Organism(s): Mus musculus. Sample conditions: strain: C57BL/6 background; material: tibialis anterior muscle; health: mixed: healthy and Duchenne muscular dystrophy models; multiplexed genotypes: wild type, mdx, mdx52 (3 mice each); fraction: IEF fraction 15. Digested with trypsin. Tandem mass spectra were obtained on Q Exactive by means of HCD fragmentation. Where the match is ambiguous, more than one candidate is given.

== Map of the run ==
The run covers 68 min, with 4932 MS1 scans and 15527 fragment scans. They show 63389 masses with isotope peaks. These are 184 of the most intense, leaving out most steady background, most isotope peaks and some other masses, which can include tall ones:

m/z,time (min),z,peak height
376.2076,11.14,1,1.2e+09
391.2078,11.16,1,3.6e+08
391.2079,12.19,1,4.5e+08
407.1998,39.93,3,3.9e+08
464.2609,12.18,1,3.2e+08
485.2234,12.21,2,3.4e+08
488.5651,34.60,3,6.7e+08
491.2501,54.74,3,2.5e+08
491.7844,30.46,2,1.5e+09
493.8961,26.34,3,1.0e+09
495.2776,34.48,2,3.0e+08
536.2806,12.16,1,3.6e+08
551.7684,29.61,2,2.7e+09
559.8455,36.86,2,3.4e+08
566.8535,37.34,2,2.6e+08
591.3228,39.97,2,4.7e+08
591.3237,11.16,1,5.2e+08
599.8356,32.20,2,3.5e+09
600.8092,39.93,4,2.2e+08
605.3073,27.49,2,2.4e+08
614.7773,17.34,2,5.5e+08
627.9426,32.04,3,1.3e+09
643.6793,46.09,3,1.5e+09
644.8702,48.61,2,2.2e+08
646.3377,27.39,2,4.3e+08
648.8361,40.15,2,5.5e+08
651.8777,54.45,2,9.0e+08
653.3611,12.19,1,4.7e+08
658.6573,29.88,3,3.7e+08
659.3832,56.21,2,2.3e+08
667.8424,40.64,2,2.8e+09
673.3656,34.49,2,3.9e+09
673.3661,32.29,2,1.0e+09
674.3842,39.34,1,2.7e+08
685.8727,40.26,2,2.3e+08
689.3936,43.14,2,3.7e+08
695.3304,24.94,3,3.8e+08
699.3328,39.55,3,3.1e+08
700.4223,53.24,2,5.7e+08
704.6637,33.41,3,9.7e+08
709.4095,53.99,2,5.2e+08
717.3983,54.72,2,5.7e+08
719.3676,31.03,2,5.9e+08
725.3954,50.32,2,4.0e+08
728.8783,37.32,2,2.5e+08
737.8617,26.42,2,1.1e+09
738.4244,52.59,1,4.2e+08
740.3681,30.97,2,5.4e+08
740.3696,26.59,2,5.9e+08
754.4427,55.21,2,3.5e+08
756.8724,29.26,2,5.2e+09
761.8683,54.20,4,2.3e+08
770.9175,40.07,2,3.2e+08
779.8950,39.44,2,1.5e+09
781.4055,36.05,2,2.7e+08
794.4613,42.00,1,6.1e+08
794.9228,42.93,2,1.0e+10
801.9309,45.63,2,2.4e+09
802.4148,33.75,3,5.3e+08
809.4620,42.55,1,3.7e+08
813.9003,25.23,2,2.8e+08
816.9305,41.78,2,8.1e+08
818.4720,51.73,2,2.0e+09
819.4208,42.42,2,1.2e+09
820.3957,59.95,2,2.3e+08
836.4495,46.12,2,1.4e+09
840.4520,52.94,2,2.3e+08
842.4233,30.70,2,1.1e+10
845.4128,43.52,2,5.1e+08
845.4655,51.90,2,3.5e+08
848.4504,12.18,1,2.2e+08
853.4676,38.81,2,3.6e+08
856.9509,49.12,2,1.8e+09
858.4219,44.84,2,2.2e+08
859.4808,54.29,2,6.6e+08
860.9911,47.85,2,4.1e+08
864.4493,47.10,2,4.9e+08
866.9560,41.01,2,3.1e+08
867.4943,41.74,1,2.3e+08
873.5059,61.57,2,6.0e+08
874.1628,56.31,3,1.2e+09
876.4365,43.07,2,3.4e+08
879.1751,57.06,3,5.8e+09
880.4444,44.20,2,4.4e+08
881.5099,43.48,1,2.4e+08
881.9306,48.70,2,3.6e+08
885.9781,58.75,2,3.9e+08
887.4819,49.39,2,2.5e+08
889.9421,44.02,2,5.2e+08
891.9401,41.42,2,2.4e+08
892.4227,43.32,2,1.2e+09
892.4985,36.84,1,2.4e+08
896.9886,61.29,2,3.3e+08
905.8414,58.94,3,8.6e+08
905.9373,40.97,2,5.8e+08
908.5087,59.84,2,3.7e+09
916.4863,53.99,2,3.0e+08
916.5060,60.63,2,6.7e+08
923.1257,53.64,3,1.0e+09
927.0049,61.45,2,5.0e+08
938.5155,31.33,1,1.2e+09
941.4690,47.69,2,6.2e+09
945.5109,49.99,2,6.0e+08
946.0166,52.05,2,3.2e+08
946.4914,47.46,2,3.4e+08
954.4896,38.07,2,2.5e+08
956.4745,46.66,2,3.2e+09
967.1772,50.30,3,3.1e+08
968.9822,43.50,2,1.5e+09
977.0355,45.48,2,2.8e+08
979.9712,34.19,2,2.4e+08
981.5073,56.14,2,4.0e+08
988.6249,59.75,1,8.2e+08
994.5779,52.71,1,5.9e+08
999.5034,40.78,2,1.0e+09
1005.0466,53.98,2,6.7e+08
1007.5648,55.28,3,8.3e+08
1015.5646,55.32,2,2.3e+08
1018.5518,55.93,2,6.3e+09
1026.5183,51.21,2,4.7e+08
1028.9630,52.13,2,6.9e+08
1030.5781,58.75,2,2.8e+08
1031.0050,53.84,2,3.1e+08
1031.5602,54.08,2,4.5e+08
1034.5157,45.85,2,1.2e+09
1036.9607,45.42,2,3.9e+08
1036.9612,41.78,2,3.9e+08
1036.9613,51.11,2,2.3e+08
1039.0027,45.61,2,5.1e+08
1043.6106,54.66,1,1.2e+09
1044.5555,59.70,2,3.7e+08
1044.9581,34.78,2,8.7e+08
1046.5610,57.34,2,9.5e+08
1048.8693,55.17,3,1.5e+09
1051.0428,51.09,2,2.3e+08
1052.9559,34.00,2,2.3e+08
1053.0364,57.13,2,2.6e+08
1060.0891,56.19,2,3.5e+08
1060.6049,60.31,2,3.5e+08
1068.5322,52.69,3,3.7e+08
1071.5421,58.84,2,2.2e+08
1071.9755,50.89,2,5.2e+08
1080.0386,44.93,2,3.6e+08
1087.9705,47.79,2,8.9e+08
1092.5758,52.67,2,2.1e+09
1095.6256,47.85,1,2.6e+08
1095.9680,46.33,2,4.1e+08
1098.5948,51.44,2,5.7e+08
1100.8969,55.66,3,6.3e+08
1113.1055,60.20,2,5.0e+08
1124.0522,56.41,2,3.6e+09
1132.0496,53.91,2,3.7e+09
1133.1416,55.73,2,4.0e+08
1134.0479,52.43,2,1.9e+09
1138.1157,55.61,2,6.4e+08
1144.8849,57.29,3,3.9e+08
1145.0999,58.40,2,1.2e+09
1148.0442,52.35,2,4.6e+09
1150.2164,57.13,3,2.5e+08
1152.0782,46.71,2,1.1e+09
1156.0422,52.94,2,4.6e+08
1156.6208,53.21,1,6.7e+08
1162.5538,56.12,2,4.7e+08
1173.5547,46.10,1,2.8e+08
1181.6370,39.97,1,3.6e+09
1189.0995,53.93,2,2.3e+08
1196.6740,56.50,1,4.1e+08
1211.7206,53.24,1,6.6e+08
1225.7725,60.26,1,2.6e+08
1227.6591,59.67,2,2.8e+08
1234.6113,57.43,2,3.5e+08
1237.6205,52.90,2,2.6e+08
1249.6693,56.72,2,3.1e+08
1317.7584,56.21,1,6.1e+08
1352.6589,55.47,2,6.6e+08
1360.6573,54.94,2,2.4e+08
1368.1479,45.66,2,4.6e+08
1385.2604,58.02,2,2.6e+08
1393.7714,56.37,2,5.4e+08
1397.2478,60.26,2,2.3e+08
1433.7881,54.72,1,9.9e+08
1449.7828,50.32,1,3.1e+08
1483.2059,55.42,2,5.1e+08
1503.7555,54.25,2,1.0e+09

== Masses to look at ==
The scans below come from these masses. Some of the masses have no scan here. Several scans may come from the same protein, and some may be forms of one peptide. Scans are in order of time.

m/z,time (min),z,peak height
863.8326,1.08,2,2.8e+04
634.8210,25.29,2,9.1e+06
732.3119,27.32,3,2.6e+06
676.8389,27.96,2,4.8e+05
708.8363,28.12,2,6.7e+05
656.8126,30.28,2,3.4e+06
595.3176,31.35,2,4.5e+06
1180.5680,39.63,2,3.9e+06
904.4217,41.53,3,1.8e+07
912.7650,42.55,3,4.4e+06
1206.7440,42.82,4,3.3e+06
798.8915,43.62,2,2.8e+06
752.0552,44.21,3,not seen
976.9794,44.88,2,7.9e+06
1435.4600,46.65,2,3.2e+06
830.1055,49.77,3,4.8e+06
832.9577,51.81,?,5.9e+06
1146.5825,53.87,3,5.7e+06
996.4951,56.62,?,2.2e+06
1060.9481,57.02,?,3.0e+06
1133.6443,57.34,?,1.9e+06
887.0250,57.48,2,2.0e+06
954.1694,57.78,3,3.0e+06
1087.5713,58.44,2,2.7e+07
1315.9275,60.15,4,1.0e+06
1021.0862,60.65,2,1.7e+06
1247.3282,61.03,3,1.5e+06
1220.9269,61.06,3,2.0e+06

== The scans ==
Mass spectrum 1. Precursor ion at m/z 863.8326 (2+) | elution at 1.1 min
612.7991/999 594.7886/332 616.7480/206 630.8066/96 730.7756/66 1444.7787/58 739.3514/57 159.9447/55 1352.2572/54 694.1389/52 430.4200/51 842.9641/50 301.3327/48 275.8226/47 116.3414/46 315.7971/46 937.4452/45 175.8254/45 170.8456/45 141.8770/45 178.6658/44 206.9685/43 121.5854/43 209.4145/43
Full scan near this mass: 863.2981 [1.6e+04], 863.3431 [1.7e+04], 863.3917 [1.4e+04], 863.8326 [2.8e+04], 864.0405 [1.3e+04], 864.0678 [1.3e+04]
First choice: no peptide assigned

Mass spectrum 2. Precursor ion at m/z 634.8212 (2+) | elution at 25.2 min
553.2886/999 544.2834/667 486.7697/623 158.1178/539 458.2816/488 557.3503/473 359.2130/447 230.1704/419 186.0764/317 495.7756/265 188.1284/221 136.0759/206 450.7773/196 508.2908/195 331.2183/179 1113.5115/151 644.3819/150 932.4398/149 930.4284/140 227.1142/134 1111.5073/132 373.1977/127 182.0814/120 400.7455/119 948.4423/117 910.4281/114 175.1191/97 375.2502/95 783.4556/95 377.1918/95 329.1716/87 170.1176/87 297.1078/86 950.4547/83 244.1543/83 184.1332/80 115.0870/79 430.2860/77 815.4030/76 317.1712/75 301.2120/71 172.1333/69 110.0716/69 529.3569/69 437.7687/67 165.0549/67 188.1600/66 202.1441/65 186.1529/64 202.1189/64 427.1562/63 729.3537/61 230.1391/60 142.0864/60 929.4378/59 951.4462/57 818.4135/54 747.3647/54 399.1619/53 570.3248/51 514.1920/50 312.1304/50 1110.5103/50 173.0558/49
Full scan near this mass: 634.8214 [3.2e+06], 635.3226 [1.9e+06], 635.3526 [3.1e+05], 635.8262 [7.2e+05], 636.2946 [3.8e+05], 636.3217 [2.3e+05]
First choice: (tmt)-EVVSRGDDY, 99%
Protein: Methionine aminopeptidase 2 (Metap2, O08663)
Matched peaks:
m/z 136.0759: imm(Y)
m/z 182.0814: y1
m/z 230.1704: tag ion
m/z 297.1078: y2
m/z 331.2183: a1
m/z 359.2130: b1
m/z 400.7455: b5^2
m/z 430.2860: a2
m/z 458.2816: b2
m/z 486.7697: b7^2
m/z 529.3569: a3
m/z 544.2834: b8^2
m/z 557.3503: b3
m/z 644.3819: b4
m/z 783.4556: b5-17
m/z 910.4281: y8

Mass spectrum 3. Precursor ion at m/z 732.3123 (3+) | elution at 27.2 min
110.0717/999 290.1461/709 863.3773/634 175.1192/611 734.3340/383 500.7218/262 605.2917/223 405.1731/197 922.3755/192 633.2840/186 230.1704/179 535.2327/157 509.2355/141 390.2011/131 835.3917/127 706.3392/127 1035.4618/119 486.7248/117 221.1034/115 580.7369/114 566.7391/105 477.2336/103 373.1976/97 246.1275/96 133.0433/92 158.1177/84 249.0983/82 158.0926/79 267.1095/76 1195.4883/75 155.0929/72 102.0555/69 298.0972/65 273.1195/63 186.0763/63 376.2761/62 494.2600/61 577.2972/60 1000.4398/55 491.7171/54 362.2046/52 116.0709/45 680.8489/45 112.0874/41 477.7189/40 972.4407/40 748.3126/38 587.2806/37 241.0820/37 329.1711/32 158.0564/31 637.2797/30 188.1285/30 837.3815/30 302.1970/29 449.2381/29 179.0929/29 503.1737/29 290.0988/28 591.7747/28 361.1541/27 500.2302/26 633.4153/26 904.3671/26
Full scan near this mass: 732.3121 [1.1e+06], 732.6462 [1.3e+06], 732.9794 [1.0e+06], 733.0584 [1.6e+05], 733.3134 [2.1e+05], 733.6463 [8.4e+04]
First choice: (tmt)-C(cam)SQEEHC(cam)LSSDLDDDR, 99%
Protein: LIM and cysteine-rich domains protein 1 (Lmcd1, Q8VEE1)
Matched peaks:
m/z 102.0555: imm(E)
m/z 110.0717: imm(H)
m/z 112.0874: imm(R-17)
m/z 133.0433: imm(C(cam))
m/z 158.0926: y1-17
m/z 175.1192: y1
m/z 230.1704: tag ion
m/z 249.0983: internal EH-18
m/z 267.1095: internal EH
m/z 273.1195: y2-17
m/z 290.0988: internal SSD
m/z 290.1461: y2
m/z 298.0972: internal HC(cam)
m/z 361.1541: internal C(cam)LS
m/z 362.2046: a1
m/z 390.2011: b1
m/z 405.1731: y3
m/z 449.2381: a2
m/z 477.2336: b2
m/z 491.7171: b6-18^2
m/z 500.7218: b6^2
m/z 503.1737: y4-17
m/z 577.2972: a3
m/z 580.7369: b7^2
m/z 587.2806: b3-18
m/z 605.2917: b3
m/z 633.2840: y5
m/z 637.2797: b8^2
m/z 706.3392: a4
m/z 734.3340: b4
m/z 748.3126: y6
m/z 863.3773: b5
m/z 904.3671: y8-18
m/z 922.3755: y8
m/z 972.4407: a6
m/z 1000.4398: b6
m/z 1035.4618: y9
m/z 1195.4883: y10

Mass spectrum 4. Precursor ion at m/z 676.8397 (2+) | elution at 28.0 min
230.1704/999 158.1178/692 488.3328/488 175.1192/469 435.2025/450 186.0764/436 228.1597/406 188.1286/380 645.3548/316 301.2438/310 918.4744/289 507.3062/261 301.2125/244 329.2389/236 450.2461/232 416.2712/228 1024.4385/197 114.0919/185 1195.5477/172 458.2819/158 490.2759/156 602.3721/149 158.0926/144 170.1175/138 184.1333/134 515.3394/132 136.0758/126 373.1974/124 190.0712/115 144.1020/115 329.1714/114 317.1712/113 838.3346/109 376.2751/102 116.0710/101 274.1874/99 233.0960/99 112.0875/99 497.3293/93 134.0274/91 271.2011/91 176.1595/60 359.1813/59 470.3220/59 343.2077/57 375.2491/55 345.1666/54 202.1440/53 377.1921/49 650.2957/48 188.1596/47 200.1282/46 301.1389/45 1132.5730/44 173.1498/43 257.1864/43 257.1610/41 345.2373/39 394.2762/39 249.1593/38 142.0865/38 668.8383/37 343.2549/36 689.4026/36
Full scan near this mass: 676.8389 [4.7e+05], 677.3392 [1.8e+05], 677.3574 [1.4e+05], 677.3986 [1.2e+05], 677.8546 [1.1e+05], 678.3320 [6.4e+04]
First choice: not identified

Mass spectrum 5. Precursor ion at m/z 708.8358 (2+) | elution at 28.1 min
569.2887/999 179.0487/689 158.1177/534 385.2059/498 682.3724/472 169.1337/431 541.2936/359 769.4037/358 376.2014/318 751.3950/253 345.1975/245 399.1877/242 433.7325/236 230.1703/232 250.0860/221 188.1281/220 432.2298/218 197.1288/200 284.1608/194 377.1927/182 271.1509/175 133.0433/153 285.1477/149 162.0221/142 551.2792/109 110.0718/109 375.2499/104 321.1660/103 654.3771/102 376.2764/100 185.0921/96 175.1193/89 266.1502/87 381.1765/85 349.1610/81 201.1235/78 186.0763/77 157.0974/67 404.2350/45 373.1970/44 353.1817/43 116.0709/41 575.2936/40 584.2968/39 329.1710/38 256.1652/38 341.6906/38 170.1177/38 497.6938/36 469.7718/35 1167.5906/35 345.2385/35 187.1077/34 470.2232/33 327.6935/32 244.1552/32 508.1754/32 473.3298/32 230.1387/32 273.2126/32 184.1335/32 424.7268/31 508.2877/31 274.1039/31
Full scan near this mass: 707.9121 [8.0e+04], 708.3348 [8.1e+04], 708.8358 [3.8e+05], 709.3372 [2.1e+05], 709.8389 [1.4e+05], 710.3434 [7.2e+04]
First choice: (tmt)-DSHISPVSDAC(cam), 99%
Protein: Nascent polypeptide-associated complex subunit alpha, muscle-specific form (Naca, P70670)
Matched peaks:
m/z 110.0718: imm(H)
m/z 133.0433: imm(C(cam))
m/z 157.0974: internal SP-28
m/z 169.1337: internal PV-28
m/z 179.0487: y1
m/z 185.0921: internal SP
m/z 187.1077: internal VS
m/z 197.1288: internal PV
m/z 201.1235: internal IS
m/z 230.1703: tag ion
m/z 250.0860: y2
m/z 266.1502: internal SPV-18
m/z 274.1039: internal SDA
m/z 284.1608: internal SPV
m/z 345.1975: b1
m/z 376.2014: b5-18^2
m/z 385.2059: b5^2
m/z 399.1877: internal PVSD
m/z 404.2350: a2
m/z 424.7268: b6-18^2
m/z 432.2298: b2
m/z 433.7325: b6^2
m/z 470.2232: internal PVSDA
m/z 541.2936: a3
m/z 551.2792: b3-18
m/z 569.2887: b3
m/z 575.2936: b9-18^2
m/z 584.2968: b9^2
m/z 654.3771: a4
m/z 682.3724: b4
m/z 751.3950: b5-18
m/z 769.4037: b5
m/z 1167.5906: b9

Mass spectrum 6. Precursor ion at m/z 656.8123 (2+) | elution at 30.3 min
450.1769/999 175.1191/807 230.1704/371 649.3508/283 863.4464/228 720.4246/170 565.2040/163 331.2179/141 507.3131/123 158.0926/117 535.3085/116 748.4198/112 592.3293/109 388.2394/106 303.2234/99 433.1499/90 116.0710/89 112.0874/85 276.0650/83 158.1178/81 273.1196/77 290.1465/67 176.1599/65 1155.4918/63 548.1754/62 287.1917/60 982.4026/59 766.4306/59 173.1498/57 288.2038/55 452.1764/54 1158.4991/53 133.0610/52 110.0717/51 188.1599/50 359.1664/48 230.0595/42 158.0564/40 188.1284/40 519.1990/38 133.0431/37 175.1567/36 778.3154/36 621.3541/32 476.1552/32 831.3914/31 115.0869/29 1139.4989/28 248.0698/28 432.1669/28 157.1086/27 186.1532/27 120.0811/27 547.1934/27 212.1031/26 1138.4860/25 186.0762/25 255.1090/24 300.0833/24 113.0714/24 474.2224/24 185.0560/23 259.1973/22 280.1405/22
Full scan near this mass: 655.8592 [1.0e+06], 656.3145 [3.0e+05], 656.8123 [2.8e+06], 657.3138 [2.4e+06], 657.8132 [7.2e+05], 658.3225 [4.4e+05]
First choice: (tmt)-TGFGGVN(deam)C(cam)DR, 99%
Protein: Laminin subunit alpha-2 (Lama2, Q60675)
Matched peaks:
m/z 112.0874: imm(R-17)
m/z 120.0811: imm(F)
m/z 133.0431: imm(C(cam))
m/z 157.1086: y1-18
m/z 158.0926: y1-17
m/z 175.1191: y1
m/z 230.1704: tag ion
m/z 248.0698: internal N(deam)C(cam)-28
m/z 273.1196: y2-17
m/z 276.0650: internal N(deam)C(cam)
m/z 290.1465: y2
m/z 303.2234: a1
m/z 331.2179: b1
m/z 388.2394: b2
m/z 432.1669: y3-18
m/z 433.1499: y3-17
m/z 450.1769: y3
m/z 507.3131: a3
m/z 535.3085: b3
m/z 547.1934: y4-18
m/z 548.1754: y4-17
m/z 565.2040: y4
m/z 592.3293: b4
m/z 621.3541: a5
m/z 649.3508: b5
m/z 720.4246: a6
m/z 748.4198: b6
m/z 778.3154: y7
m/z 863.4464: b7
m/z 982.4026: y9

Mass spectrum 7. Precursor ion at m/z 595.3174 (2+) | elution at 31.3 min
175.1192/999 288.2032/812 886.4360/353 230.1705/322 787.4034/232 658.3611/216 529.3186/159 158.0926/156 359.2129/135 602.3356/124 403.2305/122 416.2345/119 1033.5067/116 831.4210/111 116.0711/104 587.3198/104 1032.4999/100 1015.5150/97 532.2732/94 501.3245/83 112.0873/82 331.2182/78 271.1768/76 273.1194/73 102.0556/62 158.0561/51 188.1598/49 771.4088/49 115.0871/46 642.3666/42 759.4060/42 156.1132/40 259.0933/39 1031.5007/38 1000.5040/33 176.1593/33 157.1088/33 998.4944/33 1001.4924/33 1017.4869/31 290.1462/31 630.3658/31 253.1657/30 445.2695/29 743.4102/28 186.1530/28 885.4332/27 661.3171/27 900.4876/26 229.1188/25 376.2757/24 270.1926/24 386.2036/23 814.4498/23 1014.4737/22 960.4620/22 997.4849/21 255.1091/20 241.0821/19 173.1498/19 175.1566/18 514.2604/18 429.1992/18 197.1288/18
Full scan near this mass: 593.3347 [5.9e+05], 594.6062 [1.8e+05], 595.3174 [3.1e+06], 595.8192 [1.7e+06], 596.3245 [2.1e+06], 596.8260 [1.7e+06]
First choice: (tmt)-EGIEEIDR, 99%
Protein: Pre-mRNA-splicing factor 38B (Prpf38b, Q80SY5)
Matched peaks:
m/z 102.0556: imm(E)
m/z 112.0873: imm(R-17)
m/z 157.1088: y1-18
m/z 158.0926: y1-17
m/z 175.1192: y1
m/z 229.1188: internal ID
m/z 230.1705: tag ion
m/z 241.0821: internal EE-18
m/z 259.0933: internal EE
m/z 273.1194: y2-17
m/z 290.1462: y2
m/z 331.2182: a1
m/z 359.2129: b1
m/z 386.2036: y3-17
m/z 403.2305: y3
m/z 416.2345: b2
m/z 429.1992: internal GIEE
m/z 501.3245: a3
m/z 514.2604: y4-18
m/z 529.3186: b3
m/z 532.2732: y4
m/z 630.3658: a4
m/z 658.3611: b4
m/z 661.3171: y5
m/z 759.4060: a5
m/z 787.4034: b5
m/z 831.4210: y7
m/z 900.4876: b6
m/z 1015.5150: b7

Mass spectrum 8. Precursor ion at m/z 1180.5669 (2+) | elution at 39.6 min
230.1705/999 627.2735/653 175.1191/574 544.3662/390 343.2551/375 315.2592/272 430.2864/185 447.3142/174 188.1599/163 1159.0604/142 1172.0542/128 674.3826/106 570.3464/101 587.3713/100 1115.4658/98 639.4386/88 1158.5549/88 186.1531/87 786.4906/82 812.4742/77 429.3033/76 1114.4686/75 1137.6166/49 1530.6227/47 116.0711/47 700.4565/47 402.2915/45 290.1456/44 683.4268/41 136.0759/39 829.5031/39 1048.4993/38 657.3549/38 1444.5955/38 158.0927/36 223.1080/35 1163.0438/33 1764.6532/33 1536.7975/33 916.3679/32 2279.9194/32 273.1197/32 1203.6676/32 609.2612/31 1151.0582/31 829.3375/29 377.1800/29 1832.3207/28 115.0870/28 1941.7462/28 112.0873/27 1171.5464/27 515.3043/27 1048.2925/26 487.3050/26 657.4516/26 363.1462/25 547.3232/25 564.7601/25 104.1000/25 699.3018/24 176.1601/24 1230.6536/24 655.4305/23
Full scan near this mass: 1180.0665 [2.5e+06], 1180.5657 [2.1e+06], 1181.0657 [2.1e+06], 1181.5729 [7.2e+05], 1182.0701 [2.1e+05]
First choice: (tmt)-LSRLESGGTNPTSSDSYSDR isolated at M+2, 55%; alternatively (tmt)-LSRLESGGTN(deam)PTSSDSYSDR isolated at M+1, 35%
Deamidation and a 13C precursor both add about 1 Da.
Protein: Protein phosphatase 1 regulatory subunit 12B (Ppp1r12b, Q8BG95)
Matched peaks (first sequence):
m/z 112.0873: imm(R-17)
m/z 136.0759: imm(Y)
m/z 158.0927: y1-17
m/z 175.1191: y1
m/z 230.1705: tag ion
m/z 273.1197: y2-17
m/z 290.1456: y2
m/z 315.2592: a1
m/z 343.2551: b1
m/z 377.1800: y3
m/z 402.2915: a2
m/z 430.2864: b2
m/z 609.2612: y5-18
m/z 627.2735: y5
m/z 829.3375: y7
m/z 916.3679: y8
m/z 1114.4686: y10
m/z 1115.4658: y10 iso1
m/z 1530.6227: y15

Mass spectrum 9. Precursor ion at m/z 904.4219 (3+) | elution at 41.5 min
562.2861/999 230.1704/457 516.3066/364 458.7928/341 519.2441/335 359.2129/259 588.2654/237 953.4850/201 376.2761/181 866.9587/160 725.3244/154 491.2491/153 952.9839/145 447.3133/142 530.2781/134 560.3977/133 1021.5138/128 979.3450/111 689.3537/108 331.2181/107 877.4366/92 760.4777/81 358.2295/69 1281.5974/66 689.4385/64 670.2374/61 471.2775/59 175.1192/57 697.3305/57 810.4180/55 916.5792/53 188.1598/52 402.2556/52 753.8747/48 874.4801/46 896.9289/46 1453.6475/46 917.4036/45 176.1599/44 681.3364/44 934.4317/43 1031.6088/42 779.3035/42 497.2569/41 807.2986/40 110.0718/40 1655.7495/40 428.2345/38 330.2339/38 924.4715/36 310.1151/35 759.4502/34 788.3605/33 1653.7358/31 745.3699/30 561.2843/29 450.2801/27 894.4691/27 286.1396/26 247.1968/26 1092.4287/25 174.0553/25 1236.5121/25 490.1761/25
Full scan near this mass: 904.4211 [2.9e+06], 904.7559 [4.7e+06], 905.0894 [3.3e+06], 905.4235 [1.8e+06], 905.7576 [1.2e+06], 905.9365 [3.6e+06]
First choice: (tmt)-EC(cam)C(triox)HGDLLEC(cam)ADDRAELAK(tmt), 90%
Protein: Albumin (Alb, P07724)
Matched peaks:
m/z 110.0718: imm(H)
m/z 230.1704: tag ion
m/z 286.1396: internal GDL
m/z 310.1151: internal HGD
m/z 331.2181: a1
m/z 359.2129: b1
m/z 376.2761: y1
m/z 447.3133: y2
m/z 450.2801: y6-17^2
m/z 458.7928: y6^2
m/z 490.1761: b6^2
m/z 491.2491: a2
m/z 516.3066: y7^2
m/z 519.2441: b2
m/z 560.3977: y3
m/z 670.2374: b3
m/z 689.3537: y10^2
m/z 689.4385: y4
m/z 753.8747: y11^2
m/z 760.4777: y5
m/z 779.3035: a4
m/z 807.2986: b4
m/z 810.4180: y12^2
m/z 866.9587: y13^2
m/z 916.5792: y6
m/z 924.4715: y14^2
m/z 952.9839: y15^2
m/z 953.4850: y15^2 iso1
m/z 979.3450: b6
m/z 1021.5138: y16^2
m/z 1031.6088: y7
m/z 1092.4287: b7

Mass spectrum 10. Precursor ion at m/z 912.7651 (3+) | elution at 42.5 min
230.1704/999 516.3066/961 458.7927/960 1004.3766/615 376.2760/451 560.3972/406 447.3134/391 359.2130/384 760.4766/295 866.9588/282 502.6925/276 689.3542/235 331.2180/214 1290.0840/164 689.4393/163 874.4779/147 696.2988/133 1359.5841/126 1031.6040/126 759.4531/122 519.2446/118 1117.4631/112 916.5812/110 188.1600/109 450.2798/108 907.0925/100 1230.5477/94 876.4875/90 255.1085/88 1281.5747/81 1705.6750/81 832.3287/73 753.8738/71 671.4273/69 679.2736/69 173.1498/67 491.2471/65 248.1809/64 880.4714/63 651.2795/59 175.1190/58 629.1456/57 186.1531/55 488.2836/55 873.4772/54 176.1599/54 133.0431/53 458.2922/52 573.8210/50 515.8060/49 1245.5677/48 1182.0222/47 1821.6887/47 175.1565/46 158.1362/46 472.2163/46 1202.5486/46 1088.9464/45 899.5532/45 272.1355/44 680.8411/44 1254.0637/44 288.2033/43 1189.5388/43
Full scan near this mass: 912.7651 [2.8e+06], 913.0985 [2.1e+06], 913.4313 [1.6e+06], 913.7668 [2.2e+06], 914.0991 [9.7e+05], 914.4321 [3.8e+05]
Relative to scan 9, the neutral mass is about 25.03 Da heavier. Shared peaks include that scan's y5, y6, y6^2, y7, y7^2, y10^2, y11^2 and y13^2. Shifted by that mass, divided by the ion's charge: that scan's b4 to 832.3287, b6 to 1004.3766, b6^2 to 502.6925, b7 to 1117.4631.
First choice: (tmt)-EC(cam)C(cam)H(ox)GDLLEC(cam)ADDRAELAK(tmt), 90%
Protein: Albumin (Alb, P07724)
Matched peaks:
m/z 133.0431: imm(C(cam))
m/z 230.1704: tag ion
m/z 272.1355: internal DR
m/z 331.2180: a1
m/z 359.2130: b1
m/z 376.2760: y1
m/z 447.3134: y2
m/z 450.2798: y6-17^2
m/z 458.7927: y6^2
m/z 472.2163: internal DRAE
m/z 491.2471: a2
m/z 502.6925: b6^2
m/z 516.3066: y7^2
m/z 519.2446: b2
m/z 560.3972: y3
m/z 573.8210: y8^2
m/z 651.2795: a3
m/z 671.4273: y4-18
m/z 679.2736: b3
m/z 680.8411: y10-17^2
m/z 689.3542: y10^2
m/z 689.4393: y4
m/z 753.8738: y11^2
m/z 760.4766: y5
m/z 832.3287: b4
m/z 866.9588: y13^2
m/z 899.5532: y6-17
m/z 907.0925: p-17^3
m/z 916.5812: y6
m/z 1004.3766: b6
m/z 1031.6040: y7
m/z 1088.9464: b16^2
m/z 1117.4631: b7
m/z 1189.5388: y18^2
m/z 1202.5486: a8
m/z 1230.5477: b8
m/z 1359.5841: b9
m/z 1705.6750: b12

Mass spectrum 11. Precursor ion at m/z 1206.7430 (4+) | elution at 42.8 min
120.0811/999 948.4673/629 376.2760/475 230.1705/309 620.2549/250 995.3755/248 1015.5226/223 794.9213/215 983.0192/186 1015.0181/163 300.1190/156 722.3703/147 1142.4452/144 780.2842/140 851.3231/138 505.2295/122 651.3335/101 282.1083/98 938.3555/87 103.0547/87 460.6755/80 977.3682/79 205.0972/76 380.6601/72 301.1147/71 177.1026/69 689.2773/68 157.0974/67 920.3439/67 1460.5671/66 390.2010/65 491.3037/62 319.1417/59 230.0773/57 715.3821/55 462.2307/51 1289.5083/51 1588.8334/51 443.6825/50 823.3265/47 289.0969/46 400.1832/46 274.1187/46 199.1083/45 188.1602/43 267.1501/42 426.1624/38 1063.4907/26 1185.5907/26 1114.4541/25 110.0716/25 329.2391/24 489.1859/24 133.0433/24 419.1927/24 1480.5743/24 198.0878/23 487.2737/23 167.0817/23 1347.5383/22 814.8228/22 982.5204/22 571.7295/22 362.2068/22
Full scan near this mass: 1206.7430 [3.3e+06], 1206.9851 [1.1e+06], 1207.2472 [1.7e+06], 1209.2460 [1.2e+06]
First choice: (tmt)-C(cam)DDC(cam)ASGFFGNPSDFGGSC(cam)QPC(cam)QC(cam)HHNIDTTDPEAC(cam)DK(tmt) isolated at M+2, 55%; alternatively (tmt)-C(cam)DDC(cam)ASGFFGNPSDFGGSC(cam)QPC(cam)QC(cam)HHN(deam)IDTTDPEAC(cam)DK(tmt) isolated at M+1, 15%; alternatively (tmt)-C(cam)DDC(cam)ASGFFGN(deam)PSDFGGSC(cam)QPC(cam)QC(cam)HHNIDTTDPEAC(cam)DK(tmt) isolated at M+1, 10%
Deamidation and a 13C precursor both add about 1 Da.
Protein: Laminin subunit beta-1 (Lamb1, P02469), if the peptide is right
Matched peaks (first sequence):
m/z 110.0716: imm(H)
m/z 120.0811: imm(F)
m/z 133.0433: imm(C(cam))
m/z 177.1026: internal GF-28
m/z 205.0972: internal GF
m/z 230.1705: tag ion
m/z 282.1083: internal PSD-18
m/z 289.0969: internal C(cam)Q
m/z 300.1190: internal PSD
m/z 319.1417: internal FGN
m/z 362.2068: a1
m/z 376.2760: y1
m/z 390.2010: b1
m/z 491.3037: y2
m/z 505.2295: b2
m/z 620.2549: b3
m/z 651.3335: y3
m/z 722.3703: y4
m/z 780.2842: b4
m/z 823.3265: a5
m/z 851.3231: b5
m/z 920.3439: b6-18
m/z 938.3555: b6
m/z 948.4673: y6
m/z 977.3682: b7-18
m/z 995.3755: b7
m/z 1063.4907: y7
m/z 1114.4541: a8
m/z 1142.4452: b8
m/z 1289.5083: b9
m/z 1460.5671: b11

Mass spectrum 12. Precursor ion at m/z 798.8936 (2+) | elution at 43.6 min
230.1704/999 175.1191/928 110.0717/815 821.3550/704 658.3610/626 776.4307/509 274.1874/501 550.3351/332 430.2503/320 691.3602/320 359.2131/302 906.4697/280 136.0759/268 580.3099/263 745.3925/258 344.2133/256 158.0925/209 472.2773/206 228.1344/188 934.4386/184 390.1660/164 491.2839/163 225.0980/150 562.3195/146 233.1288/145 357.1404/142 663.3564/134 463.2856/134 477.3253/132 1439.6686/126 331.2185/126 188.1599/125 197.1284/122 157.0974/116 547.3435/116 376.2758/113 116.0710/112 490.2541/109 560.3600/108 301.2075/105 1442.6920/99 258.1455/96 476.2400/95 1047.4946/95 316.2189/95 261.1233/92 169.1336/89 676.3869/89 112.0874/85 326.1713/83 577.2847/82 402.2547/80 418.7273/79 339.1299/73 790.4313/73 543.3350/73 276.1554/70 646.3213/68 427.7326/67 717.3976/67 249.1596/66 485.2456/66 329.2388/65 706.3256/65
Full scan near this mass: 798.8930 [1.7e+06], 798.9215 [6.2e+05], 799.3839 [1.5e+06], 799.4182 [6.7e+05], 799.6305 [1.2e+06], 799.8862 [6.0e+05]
First choice: (tmt)-EMSEDLPYEVR, 99%
Protein: Aspartoacylase (Aspa, Q8R3P0)
Matched peaks:
m/z 112.0874: imm(R-17)
m/z 136.0759: imm(Y)
m/z 158.0925: y1-17
m/z 175.1191: y1
m/z 230.1704: tag ion
m/z 274.1874: y2
m/z 326.1713: internal DLP
m/z 331.2185: a1
m/z 359.2131: b1
m/z 390.1660: internal PYE
m/z 490.2541: b2
m/z 577.2847: b3
m/z 646.3213: y5-17
m/z 706.3256: b4
m/z 776.4307: y6
m/z 821.3550: b5
m/z 934.4386: b6

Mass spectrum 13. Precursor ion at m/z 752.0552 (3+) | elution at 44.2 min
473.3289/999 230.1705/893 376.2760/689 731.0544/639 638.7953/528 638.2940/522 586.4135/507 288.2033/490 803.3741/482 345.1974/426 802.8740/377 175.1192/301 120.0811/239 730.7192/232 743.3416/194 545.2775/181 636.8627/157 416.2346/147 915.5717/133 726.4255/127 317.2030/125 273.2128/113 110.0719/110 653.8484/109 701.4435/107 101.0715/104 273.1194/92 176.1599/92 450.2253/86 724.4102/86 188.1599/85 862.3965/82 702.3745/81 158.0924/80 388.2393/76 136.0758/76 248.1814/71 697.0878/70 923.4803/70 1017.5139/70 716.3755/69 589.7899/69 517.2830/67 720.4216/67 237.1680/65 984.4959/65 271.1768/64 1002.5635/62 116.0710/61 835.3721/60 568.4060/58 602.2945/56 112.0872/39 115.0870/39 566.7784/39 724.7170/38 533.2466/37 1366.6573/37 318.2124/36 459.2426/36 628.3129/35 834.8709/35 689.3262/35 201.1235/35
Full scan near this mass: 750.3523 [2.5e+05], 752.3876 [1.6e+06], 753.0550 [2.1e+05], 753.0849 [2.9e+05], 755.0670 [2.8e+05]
First choice: (tmt)-DAEM(ox)DRNFDTLDLPK(tmt), 99%
Protein: Splicing regulator ARVCF (Arvcf, P98203)
Matched peaks:
m/z 112.0872: imm(R-17)
m/z 120.0811: imm(F)
m/z 230.1705: tag ion
m/z 237.1680: y2^2
m/z 317.2030: a1
m/z 345.1974: b1
m/z 376.2760: y1
m/z 388.2393: a2
m/z 416.2346: b2
m/z 473.3289: y2
m/z 517.2830: a3
m/z 533.2466: internal DRNF
m/z 545.2775: b3
m/z 568.4060: y3-18
m/z 586.4135: y3
m/z 628.3129: b4-64
m/z 701.4435: y4
m/z 724.4102: y10^2
m/z 730.7192: p-64^3
m/z 743.3416: b5-64
m/z 834.8709: b12^2
m/z 835.3721: b12^2 iso1
m/z 915.5717: y6

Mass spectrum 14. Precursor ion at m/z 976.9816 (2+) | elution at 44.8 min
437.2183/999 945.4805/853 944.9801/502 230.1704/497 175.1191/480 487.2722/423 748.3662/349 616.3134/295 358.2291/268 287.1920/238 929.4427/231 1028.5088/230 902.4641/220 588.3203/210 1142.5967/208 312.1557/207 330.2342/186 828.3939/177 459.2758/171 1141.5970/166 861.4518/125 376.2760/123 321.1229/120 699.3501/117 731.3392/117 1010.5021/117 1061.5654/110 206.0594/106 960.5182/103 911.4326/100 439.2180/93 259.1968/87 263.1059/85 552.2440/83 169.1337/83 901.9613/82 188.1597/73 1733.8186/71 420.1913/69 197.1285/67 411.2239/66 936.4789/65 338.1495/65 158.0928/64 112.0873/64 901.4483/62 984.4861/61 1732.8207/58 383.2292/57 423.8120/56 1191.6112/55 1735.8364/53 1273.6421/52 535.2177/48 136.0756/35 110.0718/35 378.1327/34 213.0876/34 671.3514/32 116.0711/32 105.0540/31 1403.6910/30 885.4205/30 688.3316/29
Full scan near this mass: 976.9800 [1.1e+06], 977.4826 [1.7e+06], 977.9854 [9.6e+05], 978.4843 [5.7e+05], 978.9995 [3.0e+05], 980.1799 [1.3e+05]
First choice: (tmt)-GAEEM(ox)ETVIPVDVM(diox)R, 90%
Protein: Parkinson disease protein 7 homolog (Park7, Q99LX0)
Matched peaks:
m/z 112.0873: imm(R-17)
m/z 158.0928: y1-17
m/z 169.1337: internal PV-28
m/z 175.1191: y1
m/z 197.1285: internal PV
m/z 230.1704: tag ion
m/z 259.1968: a1
m/z 263.1059: internal VM(diox)
m/z 287.1920: b1
m/z 312.1557: internal PVD
m/z 321.1229: y2-17
m/z 330.2342: a2
m/z 338.1495: y2
m/z 358.2291: b2
m/z 378.1327: internal M(ox)ET
m/z 411.2239: internal PVDV
m/z 420.1913: y3-17
m/z 437.2183: y3
m/z 459.2758: a3
m/z 487.2722: b3
m/z 535.2177: y4-17
m/z 552.2440: y4
m/z 588.3203: a4
m/z 616.3134: b4
m/z 699.3501: b5-64
m/z 731.3392: y6-17
m/z 748.3662: y6
m/z 828.3939: b6-64
m/z 861.4518: y7
m/z 929.4427: b7-64
m/z 944.9801: p-64^2
m/z 945.4805: p-64^2 iso1
m/z 960.5182: y8
m/z 1028.5088: b8-64
m/z 1061.5654: y9
m/z 1141.5970: b9-64
m/z 1142.5967: b9-64 iso1
m/z 1273.6421: y11-64

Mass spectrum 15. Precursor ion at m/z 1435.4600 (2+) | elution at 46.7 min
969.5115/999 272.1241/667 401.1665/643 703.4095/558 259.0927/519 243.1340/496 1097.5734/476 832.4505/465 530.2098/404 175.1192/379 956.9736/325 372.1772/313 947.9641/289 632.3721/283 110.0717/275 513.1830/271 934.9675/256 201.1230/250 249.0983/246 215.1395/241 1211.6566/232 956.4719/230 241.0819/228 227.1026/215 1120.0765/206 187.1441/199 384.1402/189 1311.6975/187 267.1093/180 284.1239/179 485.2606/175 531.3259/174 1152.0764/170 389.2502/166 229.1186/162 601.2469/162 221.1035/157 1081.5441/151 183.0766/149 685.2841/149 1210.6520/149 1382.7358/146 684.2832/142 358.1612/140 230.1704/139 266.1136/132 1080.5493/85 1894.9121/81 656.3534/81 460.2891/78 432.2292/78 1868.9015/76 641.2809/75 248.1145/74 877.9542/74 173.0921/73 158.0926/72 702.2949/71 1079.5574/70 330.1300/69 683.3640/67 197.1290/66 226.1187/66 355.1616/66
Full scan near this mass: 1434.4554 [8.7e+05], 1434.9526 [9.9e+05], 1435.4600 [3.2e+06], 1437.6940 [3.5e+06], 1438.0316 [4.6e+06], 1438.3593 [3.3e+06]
First choice: none found

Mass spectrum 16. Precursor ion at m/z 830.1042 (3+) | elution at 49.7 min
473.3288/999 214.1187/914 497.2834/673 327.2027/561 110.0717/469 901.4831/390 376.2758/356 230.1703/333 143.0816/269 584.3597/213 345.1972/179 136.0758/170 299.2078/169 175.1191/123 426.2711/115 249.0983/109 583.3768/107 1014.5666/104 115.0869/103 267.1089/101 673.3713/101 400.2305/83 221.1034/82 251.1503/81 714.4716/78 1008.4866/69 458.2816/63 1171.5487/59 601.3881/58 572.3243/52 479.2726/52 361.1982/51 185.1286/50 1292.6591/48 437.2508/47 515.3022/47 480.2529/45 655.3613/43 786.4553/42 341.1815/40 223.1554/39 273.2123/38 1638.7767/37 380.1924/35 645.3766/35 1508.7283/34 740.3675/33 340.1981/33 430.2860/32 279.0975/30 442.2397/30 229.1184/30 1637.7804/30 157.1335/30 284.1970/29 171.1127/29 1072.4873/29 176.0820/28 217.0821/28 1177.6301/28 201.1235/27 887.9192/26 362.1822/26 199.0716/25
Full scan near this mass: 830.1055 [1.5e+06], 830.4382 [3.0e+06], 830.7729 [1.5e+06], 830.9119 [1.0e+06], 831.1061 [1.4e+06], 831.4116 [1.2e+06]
First choice: (tmt)-DLGGTLDLYDTDEHLQPK(tmt), 99%
Protein: Prolyl 3-hydroxylase OGFOD1 (Ogfod1, Q3U0K8)
Matched peaks:
m/z 110.0717: imm(H)
m/z 136.0758: imm(Y)
m/z 171.1127: internal LG
m/z 199.0716: internal DT-18
m/z 201.1235: internal LD-28
m/z 217.0821: internal DT
m/z 223.1554: internal HL-28
m/z 229.1184: internal LD
m/z 230.1703: tag ion
m/z 249.0983: internal EH-18
m/z 251.1503: internal HL
m/z 267.1089: internal EH
m/z 279.0975: internal YD
m/z 345.1972: b1
m/z 362.1822: internal EHL-18
m/z 376.2758: y1
m/z 380.1924: internal EHL
m/z 426.2711: y5^2
m/z 430.2860: a2
m/z 458.2816: b2
m/z 473.3288: y2
m/z 515.3022: b3
m/z 572.3243: b4
m/z 583.3768: y3-18
m/z 584.3597: y3-17
m/z 601.3881: y3
m/z 645.3766: a5
m/z 655.3613: b5-18
m/z 673.3713: b5
m/z 714.4716: y4
m/z 786.4553: b6
m/z 887.9192: b14^2
m/z 901.4831: b7
m/z 1008.4866: b16^2
m/z 1014.5666: b8
m/z 1177.6301: b9
m/z 1292.6591: b10
m/z 1508.7283: b12
m/z 1637.7804: b13
m/z 1638.7767: b13 iso1

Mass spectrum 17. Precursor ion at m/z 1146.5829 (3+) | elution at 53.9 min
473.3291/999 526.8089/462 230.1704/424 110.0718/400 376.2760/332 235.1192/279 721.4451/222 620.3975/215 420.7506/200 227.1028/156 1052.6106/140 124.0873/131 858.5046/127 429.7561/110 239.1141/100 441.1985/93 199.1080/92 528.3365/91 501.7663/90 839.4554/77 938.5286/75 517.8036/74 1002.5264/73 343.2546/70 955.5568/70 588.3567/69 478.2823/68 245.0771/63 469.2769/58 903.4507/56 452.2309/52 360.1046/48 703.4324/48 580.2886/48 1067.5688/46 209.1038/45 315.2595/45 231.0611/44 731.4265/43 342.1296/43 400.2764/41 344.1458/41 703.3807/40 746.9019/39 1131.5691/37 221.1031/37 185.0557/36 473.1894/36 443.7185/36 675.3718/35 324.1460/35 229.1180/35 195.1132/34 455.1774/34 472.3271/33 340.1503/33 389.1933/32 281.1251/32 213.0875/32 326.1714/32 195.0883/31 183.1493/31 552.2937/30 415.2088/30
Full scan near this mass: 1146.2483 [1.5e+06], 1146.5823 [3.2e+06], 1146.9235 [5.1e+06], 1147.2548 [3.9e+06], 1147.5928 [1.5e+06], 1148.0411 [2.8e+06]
First choice: (tmt)-IGQM(ox)NNVELDDELLDPEVDPPHTFPK(tmt) isolated at M+1, 99%
Protein: H(+)/Cl(-) exchange transporter 7 (Clcn7, O70496)
Matched peaks:
m/z 110.0718: imm(H)
m/z 195.1132: internal PP
m/z 199.1080: internal PE-28
m/z 213.0875: internal DP
m/z 221.1031: internal HT-18
m/z 227.1028: internal PE
m/z 229.1180: internal VE
m/z 230.1704: tag ion
m/z 231.0611: internal DD
m/z 235.1192: internal PH
m/z 239.1141: internal HT
m/z 245.0771: internal DE
m/z 315.2595: a1
m/z 326.1714: internal LDP
m/z 342.1296: internal DPE
m/z 343.2546: b1
m/z 344.1458: internal LDD
m/z 360.1046: internal DDE
m/z 376.2760: y1
m/z 400.2764: b2
m/z 420.7506: y5-18^2
m/z 429.7561: y5^2
m/z 441.1985: internal DPEV
m/z 469.2769: y6-18^2
m/z 473.1894: internal ELDD
m/z 473.3291: y2
m/z 478.2823: y6^2
m/z 517.8036: y7-18^2
m/z 526.8089: y7^2
m/z 528.3365: b3
m/z 580.2886: internal PPHTF
m/z 620.3975: y3
m/z 675.3718: b4
m/z 703.4324: y4-18
m/z 721.4451: y4
m/z 746.9019: y11^2
m/z 839.4554: b6-64
m/z 858.5046: y5
m/z 903.4507: b6
m/z 938.5286: y6-17
m/z 955.5568: y6
m/z 1002.5264: b7
m/z 1052.6106: y7
m/z 1067.5688: b8-64
m/z 1131.5691: b8

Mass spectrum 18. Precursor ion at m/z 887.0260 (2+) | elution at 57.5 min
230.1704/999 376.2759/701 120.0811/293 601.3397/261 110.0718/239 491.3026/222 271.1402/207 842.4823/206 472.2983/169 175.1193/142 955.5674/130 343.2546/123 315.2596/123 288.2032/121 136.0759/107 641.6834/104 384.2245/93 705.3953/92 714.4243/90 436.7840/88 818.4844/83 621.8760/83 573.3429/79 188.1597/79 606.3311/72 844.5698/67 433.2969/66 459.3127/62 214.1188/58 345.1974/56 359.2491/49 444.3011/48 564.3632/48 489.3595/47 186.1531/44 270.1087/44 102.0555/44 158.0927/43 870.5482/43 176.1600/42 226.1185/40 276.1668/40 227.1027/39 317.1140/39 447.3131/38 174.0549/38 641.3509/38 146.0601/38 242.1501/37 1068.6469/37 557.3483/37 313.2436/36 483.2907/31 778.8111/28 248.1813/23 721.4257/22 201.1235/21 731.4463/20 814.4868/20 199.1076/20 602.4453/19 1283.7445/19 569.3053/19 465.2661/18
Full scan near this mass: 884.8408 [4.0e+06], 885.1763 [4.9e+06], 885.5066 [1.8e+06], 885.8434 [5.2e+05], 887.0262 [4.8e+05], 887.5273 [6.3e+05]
First choice: (tmt)-IEELQLIVN(deam)DK(tmt), 99%
Protein: 26S proteasome regulatory subunit 8 (Psmc5, P62196)
Matched peaks:
m/z 102.0555: imm(E)
m/z 230.1704: tag ion
m/z 315.2596: a1
m/z 343.2546: b1
m/z 359.2491: y1-17
m/z 376.2759: y1
m/z 444.3011: a2
m/z 472.2983: b2
m/z 491.3026: y2
m/z 573.3429: a3
m/z 601.3397: b3
m/z 606.3311: y3
m/z 705.3953: y4
m/z 714.4243: b4
m/z 814.4868: a5
m/z 818.4844: y5
m/z 842.4823: b5
m/z 955.5674: b6
m/z 1068.6469: b7
m/z 1283.7445: y9-18

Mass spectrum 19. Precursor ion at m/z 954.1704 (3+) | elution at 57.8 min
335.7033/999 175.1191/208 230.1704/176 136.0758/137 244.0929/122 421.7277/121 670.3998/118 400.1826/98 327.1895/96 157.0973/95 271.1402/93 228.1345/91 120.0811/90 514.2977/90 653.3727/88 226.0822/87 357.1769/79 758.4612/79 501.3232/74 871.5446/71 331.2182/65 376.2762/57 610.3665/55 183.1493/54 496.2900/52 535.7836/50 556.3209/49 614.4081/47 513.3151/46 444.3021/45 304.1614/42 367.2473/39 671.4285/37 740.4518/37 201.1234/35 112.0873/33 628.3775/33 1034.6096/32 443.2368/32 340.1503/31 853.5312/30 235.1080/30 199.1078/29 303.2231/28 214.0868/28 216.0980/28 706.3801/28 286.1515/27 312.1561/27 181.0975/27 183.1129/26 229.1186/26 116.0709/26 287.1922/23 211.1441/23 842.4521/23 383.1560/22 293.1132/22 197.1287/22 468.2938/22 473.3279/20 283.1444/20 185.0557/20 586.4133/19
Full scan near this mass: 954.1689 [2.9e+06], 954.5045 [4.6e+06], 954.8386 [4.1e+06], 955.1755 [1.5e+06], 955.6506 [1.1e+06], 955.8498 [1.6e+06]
First choice: (tmt)-TLGLGSLYGENDLLDLDGDPLRER, 99%
Protein: Rho guanine nucleotide exchange factor 11 (Arhgef11, Q68FM7)
Matched peaks:
m/z 112.0873: imm(R-17)
m/z 136.0758: imm(Y)
m/z 175.1191: y1
m/z 183.1129: internal SL-18
m/z 183.1493: internal PL-28
m/z 201.1234: internal SL
m/z 211.1441: internal PL
m/z 216.0980: internal EN-28
m/z 226.0822: internal EN-18
m/z 228.1345: internal GLG
m/z 229.1186: internal DL
m/z 230.1704: tag ion
m/z 244.0929: internal EN
m/z 286.1515: y2-18
m/z 303.2231: a1
m/z 304.1614: y2
m/z 327.1895: y5-17^2
m/z 331.2182: b1
m/z 335.7033: y5^2
m/z 367.2473: internal PLR
m/z 421.7277: y7^2
m/z 443.2368: y3-17
m/z 444.3021: b2
m/z 473.3279: a3
m/z 496.2900: internal PLRE
m/z 501.3232: b3
m/z 535.7836: y9^2
m/z 556.3209: y4-17
m/z 586.4133: a4
m/z 614.4081: b4
m/z 653.3727: y5-17
m/z 670.3998: y5
m/z 671.4285: b5
m/z 706.3801: y12^2
m/z 740.4518: b6-18
m/z 758.4612: b6
m/z 842.4521: y7
m/z 853.5312: b7-18
m/z 871.5446: b7
m/z 1034.6096: b8

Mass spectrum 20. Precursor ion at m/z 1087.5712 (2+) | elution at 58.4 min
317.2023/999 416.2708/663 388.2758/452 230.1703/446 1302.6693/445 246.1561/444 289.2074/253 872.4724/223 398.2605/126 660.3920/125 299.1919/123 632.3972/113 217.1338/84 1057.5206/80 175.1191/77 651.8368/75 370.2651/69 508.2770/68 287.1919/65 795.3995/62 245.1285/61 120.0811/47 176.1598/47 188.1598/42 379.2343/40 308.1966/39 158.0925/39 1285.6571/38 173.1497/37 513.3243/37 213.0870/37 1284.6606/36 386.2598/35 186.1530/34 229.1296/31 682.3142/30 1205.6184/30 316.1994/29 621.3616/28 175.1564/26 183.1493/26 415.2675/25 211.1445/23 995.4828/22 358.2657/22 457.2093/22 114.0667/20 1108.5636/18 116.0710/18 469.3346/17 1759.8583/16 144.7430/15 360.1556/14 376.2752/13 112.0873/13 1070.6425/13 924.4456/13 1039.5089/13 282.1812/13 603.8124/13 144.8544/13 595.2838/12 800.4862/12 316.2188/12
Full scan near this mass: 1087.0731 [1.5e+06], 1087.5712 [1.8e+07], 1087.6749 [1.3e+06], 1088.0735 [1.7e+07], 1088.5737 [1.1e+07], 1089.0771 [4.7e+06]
First choice: (tmt)-SVPFPDPPLAEISFSN(deam)AR, 99%
Protein: Nascent polypeptide-associated complex subunit alpha, muscle-specific form (Naca, P70670)
Matched peaks:
m/z 112.0873: imm(R-17)
m/z 120.0811: imm(F)
m/z 158.0925: y1-17
m/z 175.1191: y1
m/z 183.1493: internal PL-28
m/z 211.1445: internal PL
m/z 213.0870: internal PD
m/z 217.1338: internal PF-28
m/z 229.1296: y2-17
m/z 230.1703: tag ion
m/z 245.1285: internal PF
m/z 246.1561: y2
m/z 282.1812: internal PLA
m/z 289.2074: a1
m/z 308.1966: internal PPL
m/z 317.2023: b1
m/z 360.1556: internal FPD
m/z 379.2343: internal PPLA
m/z 388.2758: a2
m/z 398.2605: b2-18
m/z 416.2708: b2
m/z 457.2093: internal PFPD
m/z 508.2770: internal PPLAE
m/z 513.3243: b3
m/z 595.2838: y5
m/z 621.3616: internal PPLAEI
m/z 632.3972: a4
m/z 651.8368: y12^2
m/z 660.3920: b4
m/z 682.3142: y6
m/z 795.3995: y7
m/z 872.4724: b6
m/z 924.4456: y8
m/z 995.4828: y9
m/z 1108.5636: y10
m/z 1205.6184: y11
m/z 1284.6606: y12-18
m/z 1285.6571: y12-18 iso1
m/z 1302.6693: y12

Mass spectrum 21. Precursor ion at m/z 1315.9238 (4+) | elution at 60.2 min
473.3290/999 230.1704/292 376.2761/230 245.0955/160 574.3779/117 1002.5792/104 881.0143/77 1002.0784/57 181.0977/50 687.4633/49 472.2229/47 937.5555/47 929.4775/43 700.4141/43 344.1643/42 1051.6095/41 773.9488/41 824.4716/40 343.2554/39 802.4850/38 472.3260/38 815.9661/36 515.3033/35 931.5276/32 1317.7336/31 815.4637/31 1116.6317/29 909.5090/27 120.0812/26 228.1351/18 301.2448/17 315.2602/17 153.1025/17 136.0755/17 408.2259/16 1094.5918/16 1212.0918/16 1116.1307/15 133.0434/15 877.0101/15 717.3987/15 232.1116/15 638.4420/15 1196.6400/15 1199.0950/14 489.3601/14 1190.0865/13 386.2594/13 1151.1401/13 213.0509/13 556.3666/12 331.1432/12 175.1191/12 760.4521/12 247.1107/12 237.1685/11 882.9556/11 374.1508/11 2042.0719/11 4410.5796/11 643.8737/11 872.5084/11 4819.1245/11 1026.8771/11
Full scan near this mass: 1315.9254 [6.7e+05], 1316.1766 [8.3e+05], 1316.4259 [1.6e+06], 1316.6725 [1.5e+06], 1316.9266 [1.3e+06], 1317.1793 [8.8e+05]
First choice: (tmt)-VGETTPDK(tmt)LFTLIEVEC(cam)LGAC(cam)VNAPM(ox)VQINDNYYEDLTPK(tmt), 99%
Protein: NADH dehydrogenase [ubiquinone] flavoprotein 2, mitochondrial (Ndufv2, Q9D6J6)
Matched peaks:
m/z 120.0812: imm(F)
m/z 133.0434: imm(C(cam))
m/z 136.0755: imm(Y)
m/z 228.1351: internal VQ
m/z 230.1704: tag ion
m/z 237.1685: y2^2
m/z 245.0955: internal PM(ox)
m/z 247.1107: internal M(ox)V
m/z 301.2448: a1
m/z 331.1432: internal C(cam)LG
m/z 344.1643: internal PM(ox)V
m/z 374.1508: internal C(cam)VN
m/z 376.2761: y1
m/z 386.2594: b2
m/z 472.2229: internal PM(ox)VQ
m/z 473.3290: y2
m/z 515.3033: b3
m/z 556.3666: y3-18
m/z 574.3779: y3
m/z 643.8737: b8^2
m/z 687.4633: y4
m/z 700.4141: b9^2
m/z 717.3987: b5
m/z 773.9488: b10^2
m/z 802.4850: y5
m/z 815.4637: b11-18^2
m/z 815.9661: b11-17^2
m/z 824.4716: b11^2
m/z 872.5084: b12-17^2
m/z 881.0143: b12^2
m/z 929.4775: b7
m/z 931.5276: y6
m/z 937.5555: b13^2
m/z 1002.0784: b14^2
m/z 1002.5792: b14^2 iso1
m/z 1051.6095: b15^2
m/z 1094.5918: y7
m/z 1116.1307: b16^2
m/z 1116.6317: b16^2 iso1

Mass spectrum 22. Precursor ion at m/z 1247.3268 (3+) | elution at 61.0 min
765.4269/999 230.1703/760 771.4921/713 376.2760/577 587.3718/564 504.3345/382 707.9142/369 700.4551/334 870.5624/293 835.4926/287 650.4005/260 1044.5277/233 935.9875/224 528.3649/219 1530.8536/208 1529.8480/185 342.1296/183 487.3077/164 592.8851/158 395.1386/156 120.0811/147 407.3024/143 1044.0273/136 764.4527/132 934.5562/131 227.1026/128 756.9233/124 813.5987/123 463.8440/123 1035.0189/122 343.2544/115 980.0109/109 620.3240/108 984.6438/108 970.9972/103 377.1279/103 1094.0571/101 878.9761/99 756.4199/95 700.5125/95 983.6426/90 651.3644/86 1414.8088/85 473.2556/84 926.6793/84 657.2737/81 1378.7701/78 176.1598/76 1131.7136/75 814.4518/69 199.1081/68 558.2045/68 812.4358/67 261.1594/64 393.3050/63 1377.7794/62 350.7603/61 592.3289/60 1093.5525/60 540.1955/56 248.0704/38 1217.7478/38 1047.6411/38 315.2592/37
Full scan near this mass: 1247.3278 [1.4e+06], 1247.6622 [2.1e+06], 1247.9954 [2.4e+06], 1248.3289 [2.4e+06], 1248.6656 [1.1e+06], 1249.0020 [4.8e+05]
First choice: (tmt)-LK(tmt)LLEEDDDPEDSEVIC(cam)SFLVALM(ox)QK(tmt), 99%
Protein: Calpain-3 (Capn3, Q64691)
Matched peaks:
m/z 120.0811: imm(F)
m/z 199.1081: internal PE-28
m/z 227.1026: internal PE
m/z 230.1703: tag ion
m/z 248.0704: internal C(cam)S
m/z 261.1594: internal FL
m/z 315.2592: a1
m/z 342.1296: internal DPE
m/z 343.2544: b1
m/z 350.7603: b2^2
m/z 376.2760: y1
m/z 377.1279: internal C(cam)SF-18
m/z 395.1386: internal C(cam)SF
m/z 407.3024: b3^2
m/z 463.8440: b4^2
m/z 487.3077: y2-17
m/z 504.3345: y2
m/z 528.3649: b5^2
m/z 558.2045: internal PEDSE
m/z 587.3718: y3-64
m/z 592.8851: b6^2
m/z 650.4005: b7^2
m/z 651.3644: y3
m/z 657.2737: internal PEDSEV
m/z 700.4551: y4-64
m/z 700.5125: b2
m/z 707.9142: b8^2
m/z 756.4199: b9-18^2
m/z 756.9233: b9-18^2 iso1
m/z 764.4527: y4
m/z 765.4269: b9^2
m/z 771.4921: y5-64
m/z 813.5987: b3
m/z 835.4926: y5
m/z 870.5624: y6-64
m/z 926.6793: b4
m/z 934.5562: y6
m/z 935.9875: b12^2
m/z 970.9972: b13-17^2
m/z 983.6426: y7-64
m/z 984.6438: y7-64 iso1
m/z 1035.0189: b14-18^2
m/z 1044.0273: b14^2
m/z 1044.5277: b14^2 iso1
m/z 1047.6411: y7
m/z 1093.5525: b15^2
m/z 1094.0571: b15^2 iso1
m/z 1217.7478: y9-64
m/z 1377.7794: y10-64
m/z 1414.8088: b8
m/z 1529.8480: b9
m/z 1530.8536: b9 iso1

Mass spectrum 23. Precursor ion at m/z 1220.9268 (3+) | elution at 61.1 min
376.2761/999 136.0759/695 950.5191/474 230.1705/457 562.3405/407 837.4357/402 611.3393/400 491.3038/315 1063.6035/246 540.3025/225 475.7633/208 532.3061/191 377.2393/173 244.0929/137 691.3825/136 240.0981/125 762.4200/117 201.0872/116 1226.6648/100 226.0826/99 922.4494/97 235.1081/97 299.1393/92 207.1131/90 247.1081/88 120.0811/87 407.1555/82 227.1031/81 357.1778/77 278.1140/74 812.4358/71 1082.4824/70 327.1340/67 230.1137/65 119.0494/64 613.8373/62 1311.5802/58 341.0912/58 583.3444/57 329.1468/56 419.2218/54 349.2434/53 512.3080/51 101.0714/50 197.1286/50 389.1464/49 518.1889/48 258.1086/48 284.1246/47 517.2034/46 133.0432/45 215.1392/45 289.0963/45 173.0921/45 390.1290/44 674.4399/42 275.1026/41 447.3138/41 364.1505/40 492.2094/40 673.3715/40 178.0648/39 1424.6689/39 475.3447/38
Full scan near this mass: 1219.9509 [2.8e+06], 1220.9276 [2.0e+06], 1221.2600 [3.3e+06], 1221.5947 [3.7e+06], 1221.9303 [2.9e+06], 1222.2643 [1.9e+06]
First choice: (tmt)-FYAPELLYYAEQYNEILTQC(cam)C(cam)AEADK(tmt), 99%
Protein: Albumin (Alb, P07724)
Matched peaks:
m/z 101.0714: imm(Q)
m/z 120.0811: imm(F)
m/z 133.0432: imm(C(cam))
m/z 136.0759: imm(Y)
m/z 173.0921: internal AE-28
m/z 197.1286: internal LT-18
m/z 201.0872: internal AE
m/z 207.1131: internal YA-28
m/z 215.1392: internal LT
m/z 226.0826: internal NE-18
m/z 227.1031: internal PE
m/z 230.1137: internal TQ
m/z 230.1705: tag ion
m/z 235.1081: internal YA
m/z 240.0981: internal EQ-18
m/z 244.0929: internal NE
m/z 258.1086: internal EQ
m/z 278.1140: internal YN
m/z 289.0963: internal QC(cam)
m/z 299.1393: internal YY-28
m/z 327.1340: internal YY
m/z 329.1468: internal AEQ
m/z 349.2434: a1
m/z 357.1778: internal NEI
m/z 364.1505: internal YAE
m/z 376.2761: y1
m/z 377.2393: b1
m/z 389.1464: internal YNE-18
m/z 407.1555: internal YNE
m/z 491.3038: y2
m/z 492.2094: internal YAEQ
m/z 512.3080: a2
m/z 540.3025: b2
m/z 562.3405: y3
m/z 583.3444: a3
m/z 611.3393: b3
m/z 673.3715: y4-18
m/z 691.3825: y4
m/z 762.4200: y5
m/z 837.4357: b5
m/z 922.4494: y6
m/z 950.5191: b6
m/z 1063.6035: b7
m/z 1082.4824: y7
m/z 1226.6648: b8
m/z 1311.5802: y9
m/z 1424.6689: y10

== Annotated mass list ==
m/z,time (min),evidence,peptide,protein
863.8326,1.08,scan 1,not assigned,-
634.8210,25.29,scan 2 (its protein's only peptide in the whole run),(tmt)-EVVSRGDDY,Metap2 (rests on one peptide)
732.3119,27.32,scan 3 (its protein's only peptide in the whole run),(tmt)-C(cam)SQEEHC(cam)LSSDLDDDR,Lmcd1 (rests on one peptide)
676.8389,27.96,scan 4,not assigned,-
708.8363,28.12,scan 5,(tmt)-DSHISPVSDAC(cam),Naca
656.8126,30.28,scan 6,(tmt)-TGFGGVN(deam)C(cam)DR,Lama2
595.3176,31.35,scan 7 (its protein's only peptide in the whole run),(tmt)-EGIEEIDR,Prpf38b (rests on one peptide)
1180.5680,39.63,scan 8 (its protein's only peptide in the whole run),(tmt)-LSRLESGGTNPTSSDSYSDR isolated at M+2 (uncertain),Ppp1r12b (rests on one peptide)
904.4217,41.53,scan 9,(tmt)-EC(cam)C(triox)HGDLLEC(cam)ADDRAELAK(tmt),Alb
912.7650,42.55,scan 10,(tmt)-EC(cam)C(cam)H(ox)GDLLEC(cam)ADDRAELAK(tmt),Alb
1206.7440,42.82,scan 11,(tmt)-C(cam)DDC(cam)ASGFFGNPSDFGGSC(cam)QPC(cam)QC(cam)HHNIDTTDPEAC(cam)DK(tmt) isolated at M+2 (uncertain),"Lamb1, if the peptide is right"
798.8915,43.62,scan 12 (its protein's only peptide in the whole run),(tmt)-EMSEDLPYEVR,Aspa (rests on one peptide)
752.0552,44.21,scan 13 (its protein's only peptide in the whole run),(tmt)-DAEM(ox)DRNFDTLDLPK(tmt),Arvcf (rests on one peptide)
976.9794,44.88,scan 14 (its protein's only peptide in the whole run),(tmt)-GAEEM(ox)ETVIPVDVM(diox)R,Park7 (rests on one peptide)
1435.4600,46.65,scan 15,not assigned,-
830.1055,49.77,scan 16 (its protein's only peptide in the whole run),(tmt)-DLGGTLDLYDTDEHLQPK(tmt),Ogfod1 (rests on one peptide)
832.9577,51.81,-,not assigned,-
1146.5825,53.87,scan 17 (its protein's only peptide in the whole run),(tmt)-IGQM(ox)NNVELDDELLDPEVDPPHTFPK(tmt) isolated at M+1,Clcn7 (rests on one peptide)
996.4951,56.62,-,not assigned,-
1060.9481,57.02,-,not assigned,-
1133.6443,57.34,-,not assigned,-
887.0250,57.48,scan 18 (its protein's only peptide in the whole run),(tmt)-IEELQLIVN(deam)DK(tmt),Psmc5 (rests on one peptide)
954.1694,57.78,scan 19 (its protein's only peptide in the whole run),(tmt)-TLGLGSLYGENDLLDLDGDPLRER,Arhgef11 (rests on one peptide)
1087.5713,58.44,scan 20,(tmt)-SVPFPDPPLAEISFSN(deam)AR,Naca
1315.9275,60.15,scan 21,(tmt)-VGETTPDK(tmt)LFTLIEVEC(cam)LGAC(cam)VNAPM(ox)VQINDNYYEDLTPK(tmt),Ndufv2
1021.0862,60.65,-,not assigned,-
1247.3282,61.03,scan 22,(tmt)-LK(tmt)LLEEDDDPEDSEVIC(cam)SFLVALM(ox)QK(tmt),Capn3
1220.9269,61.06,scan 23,(tmt)-FYAPELLYYAEQYNEILTQC(cam)C(cam)AEADK(tmt),Alb

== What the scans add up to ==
- Scans 5 and 20: 2 peptides of Nascent polypeptide-associated complex subunit alpha, muscle-specific form (Naca, P70670). These scans cover residues 647-664 and 1753-1763 of its 2187 residues.
- Scans 9, 10 and 23: 2 peptides of Albumin (Alb, P07724). These scans cover residues 173-198 and 268-286 of its 608 residues.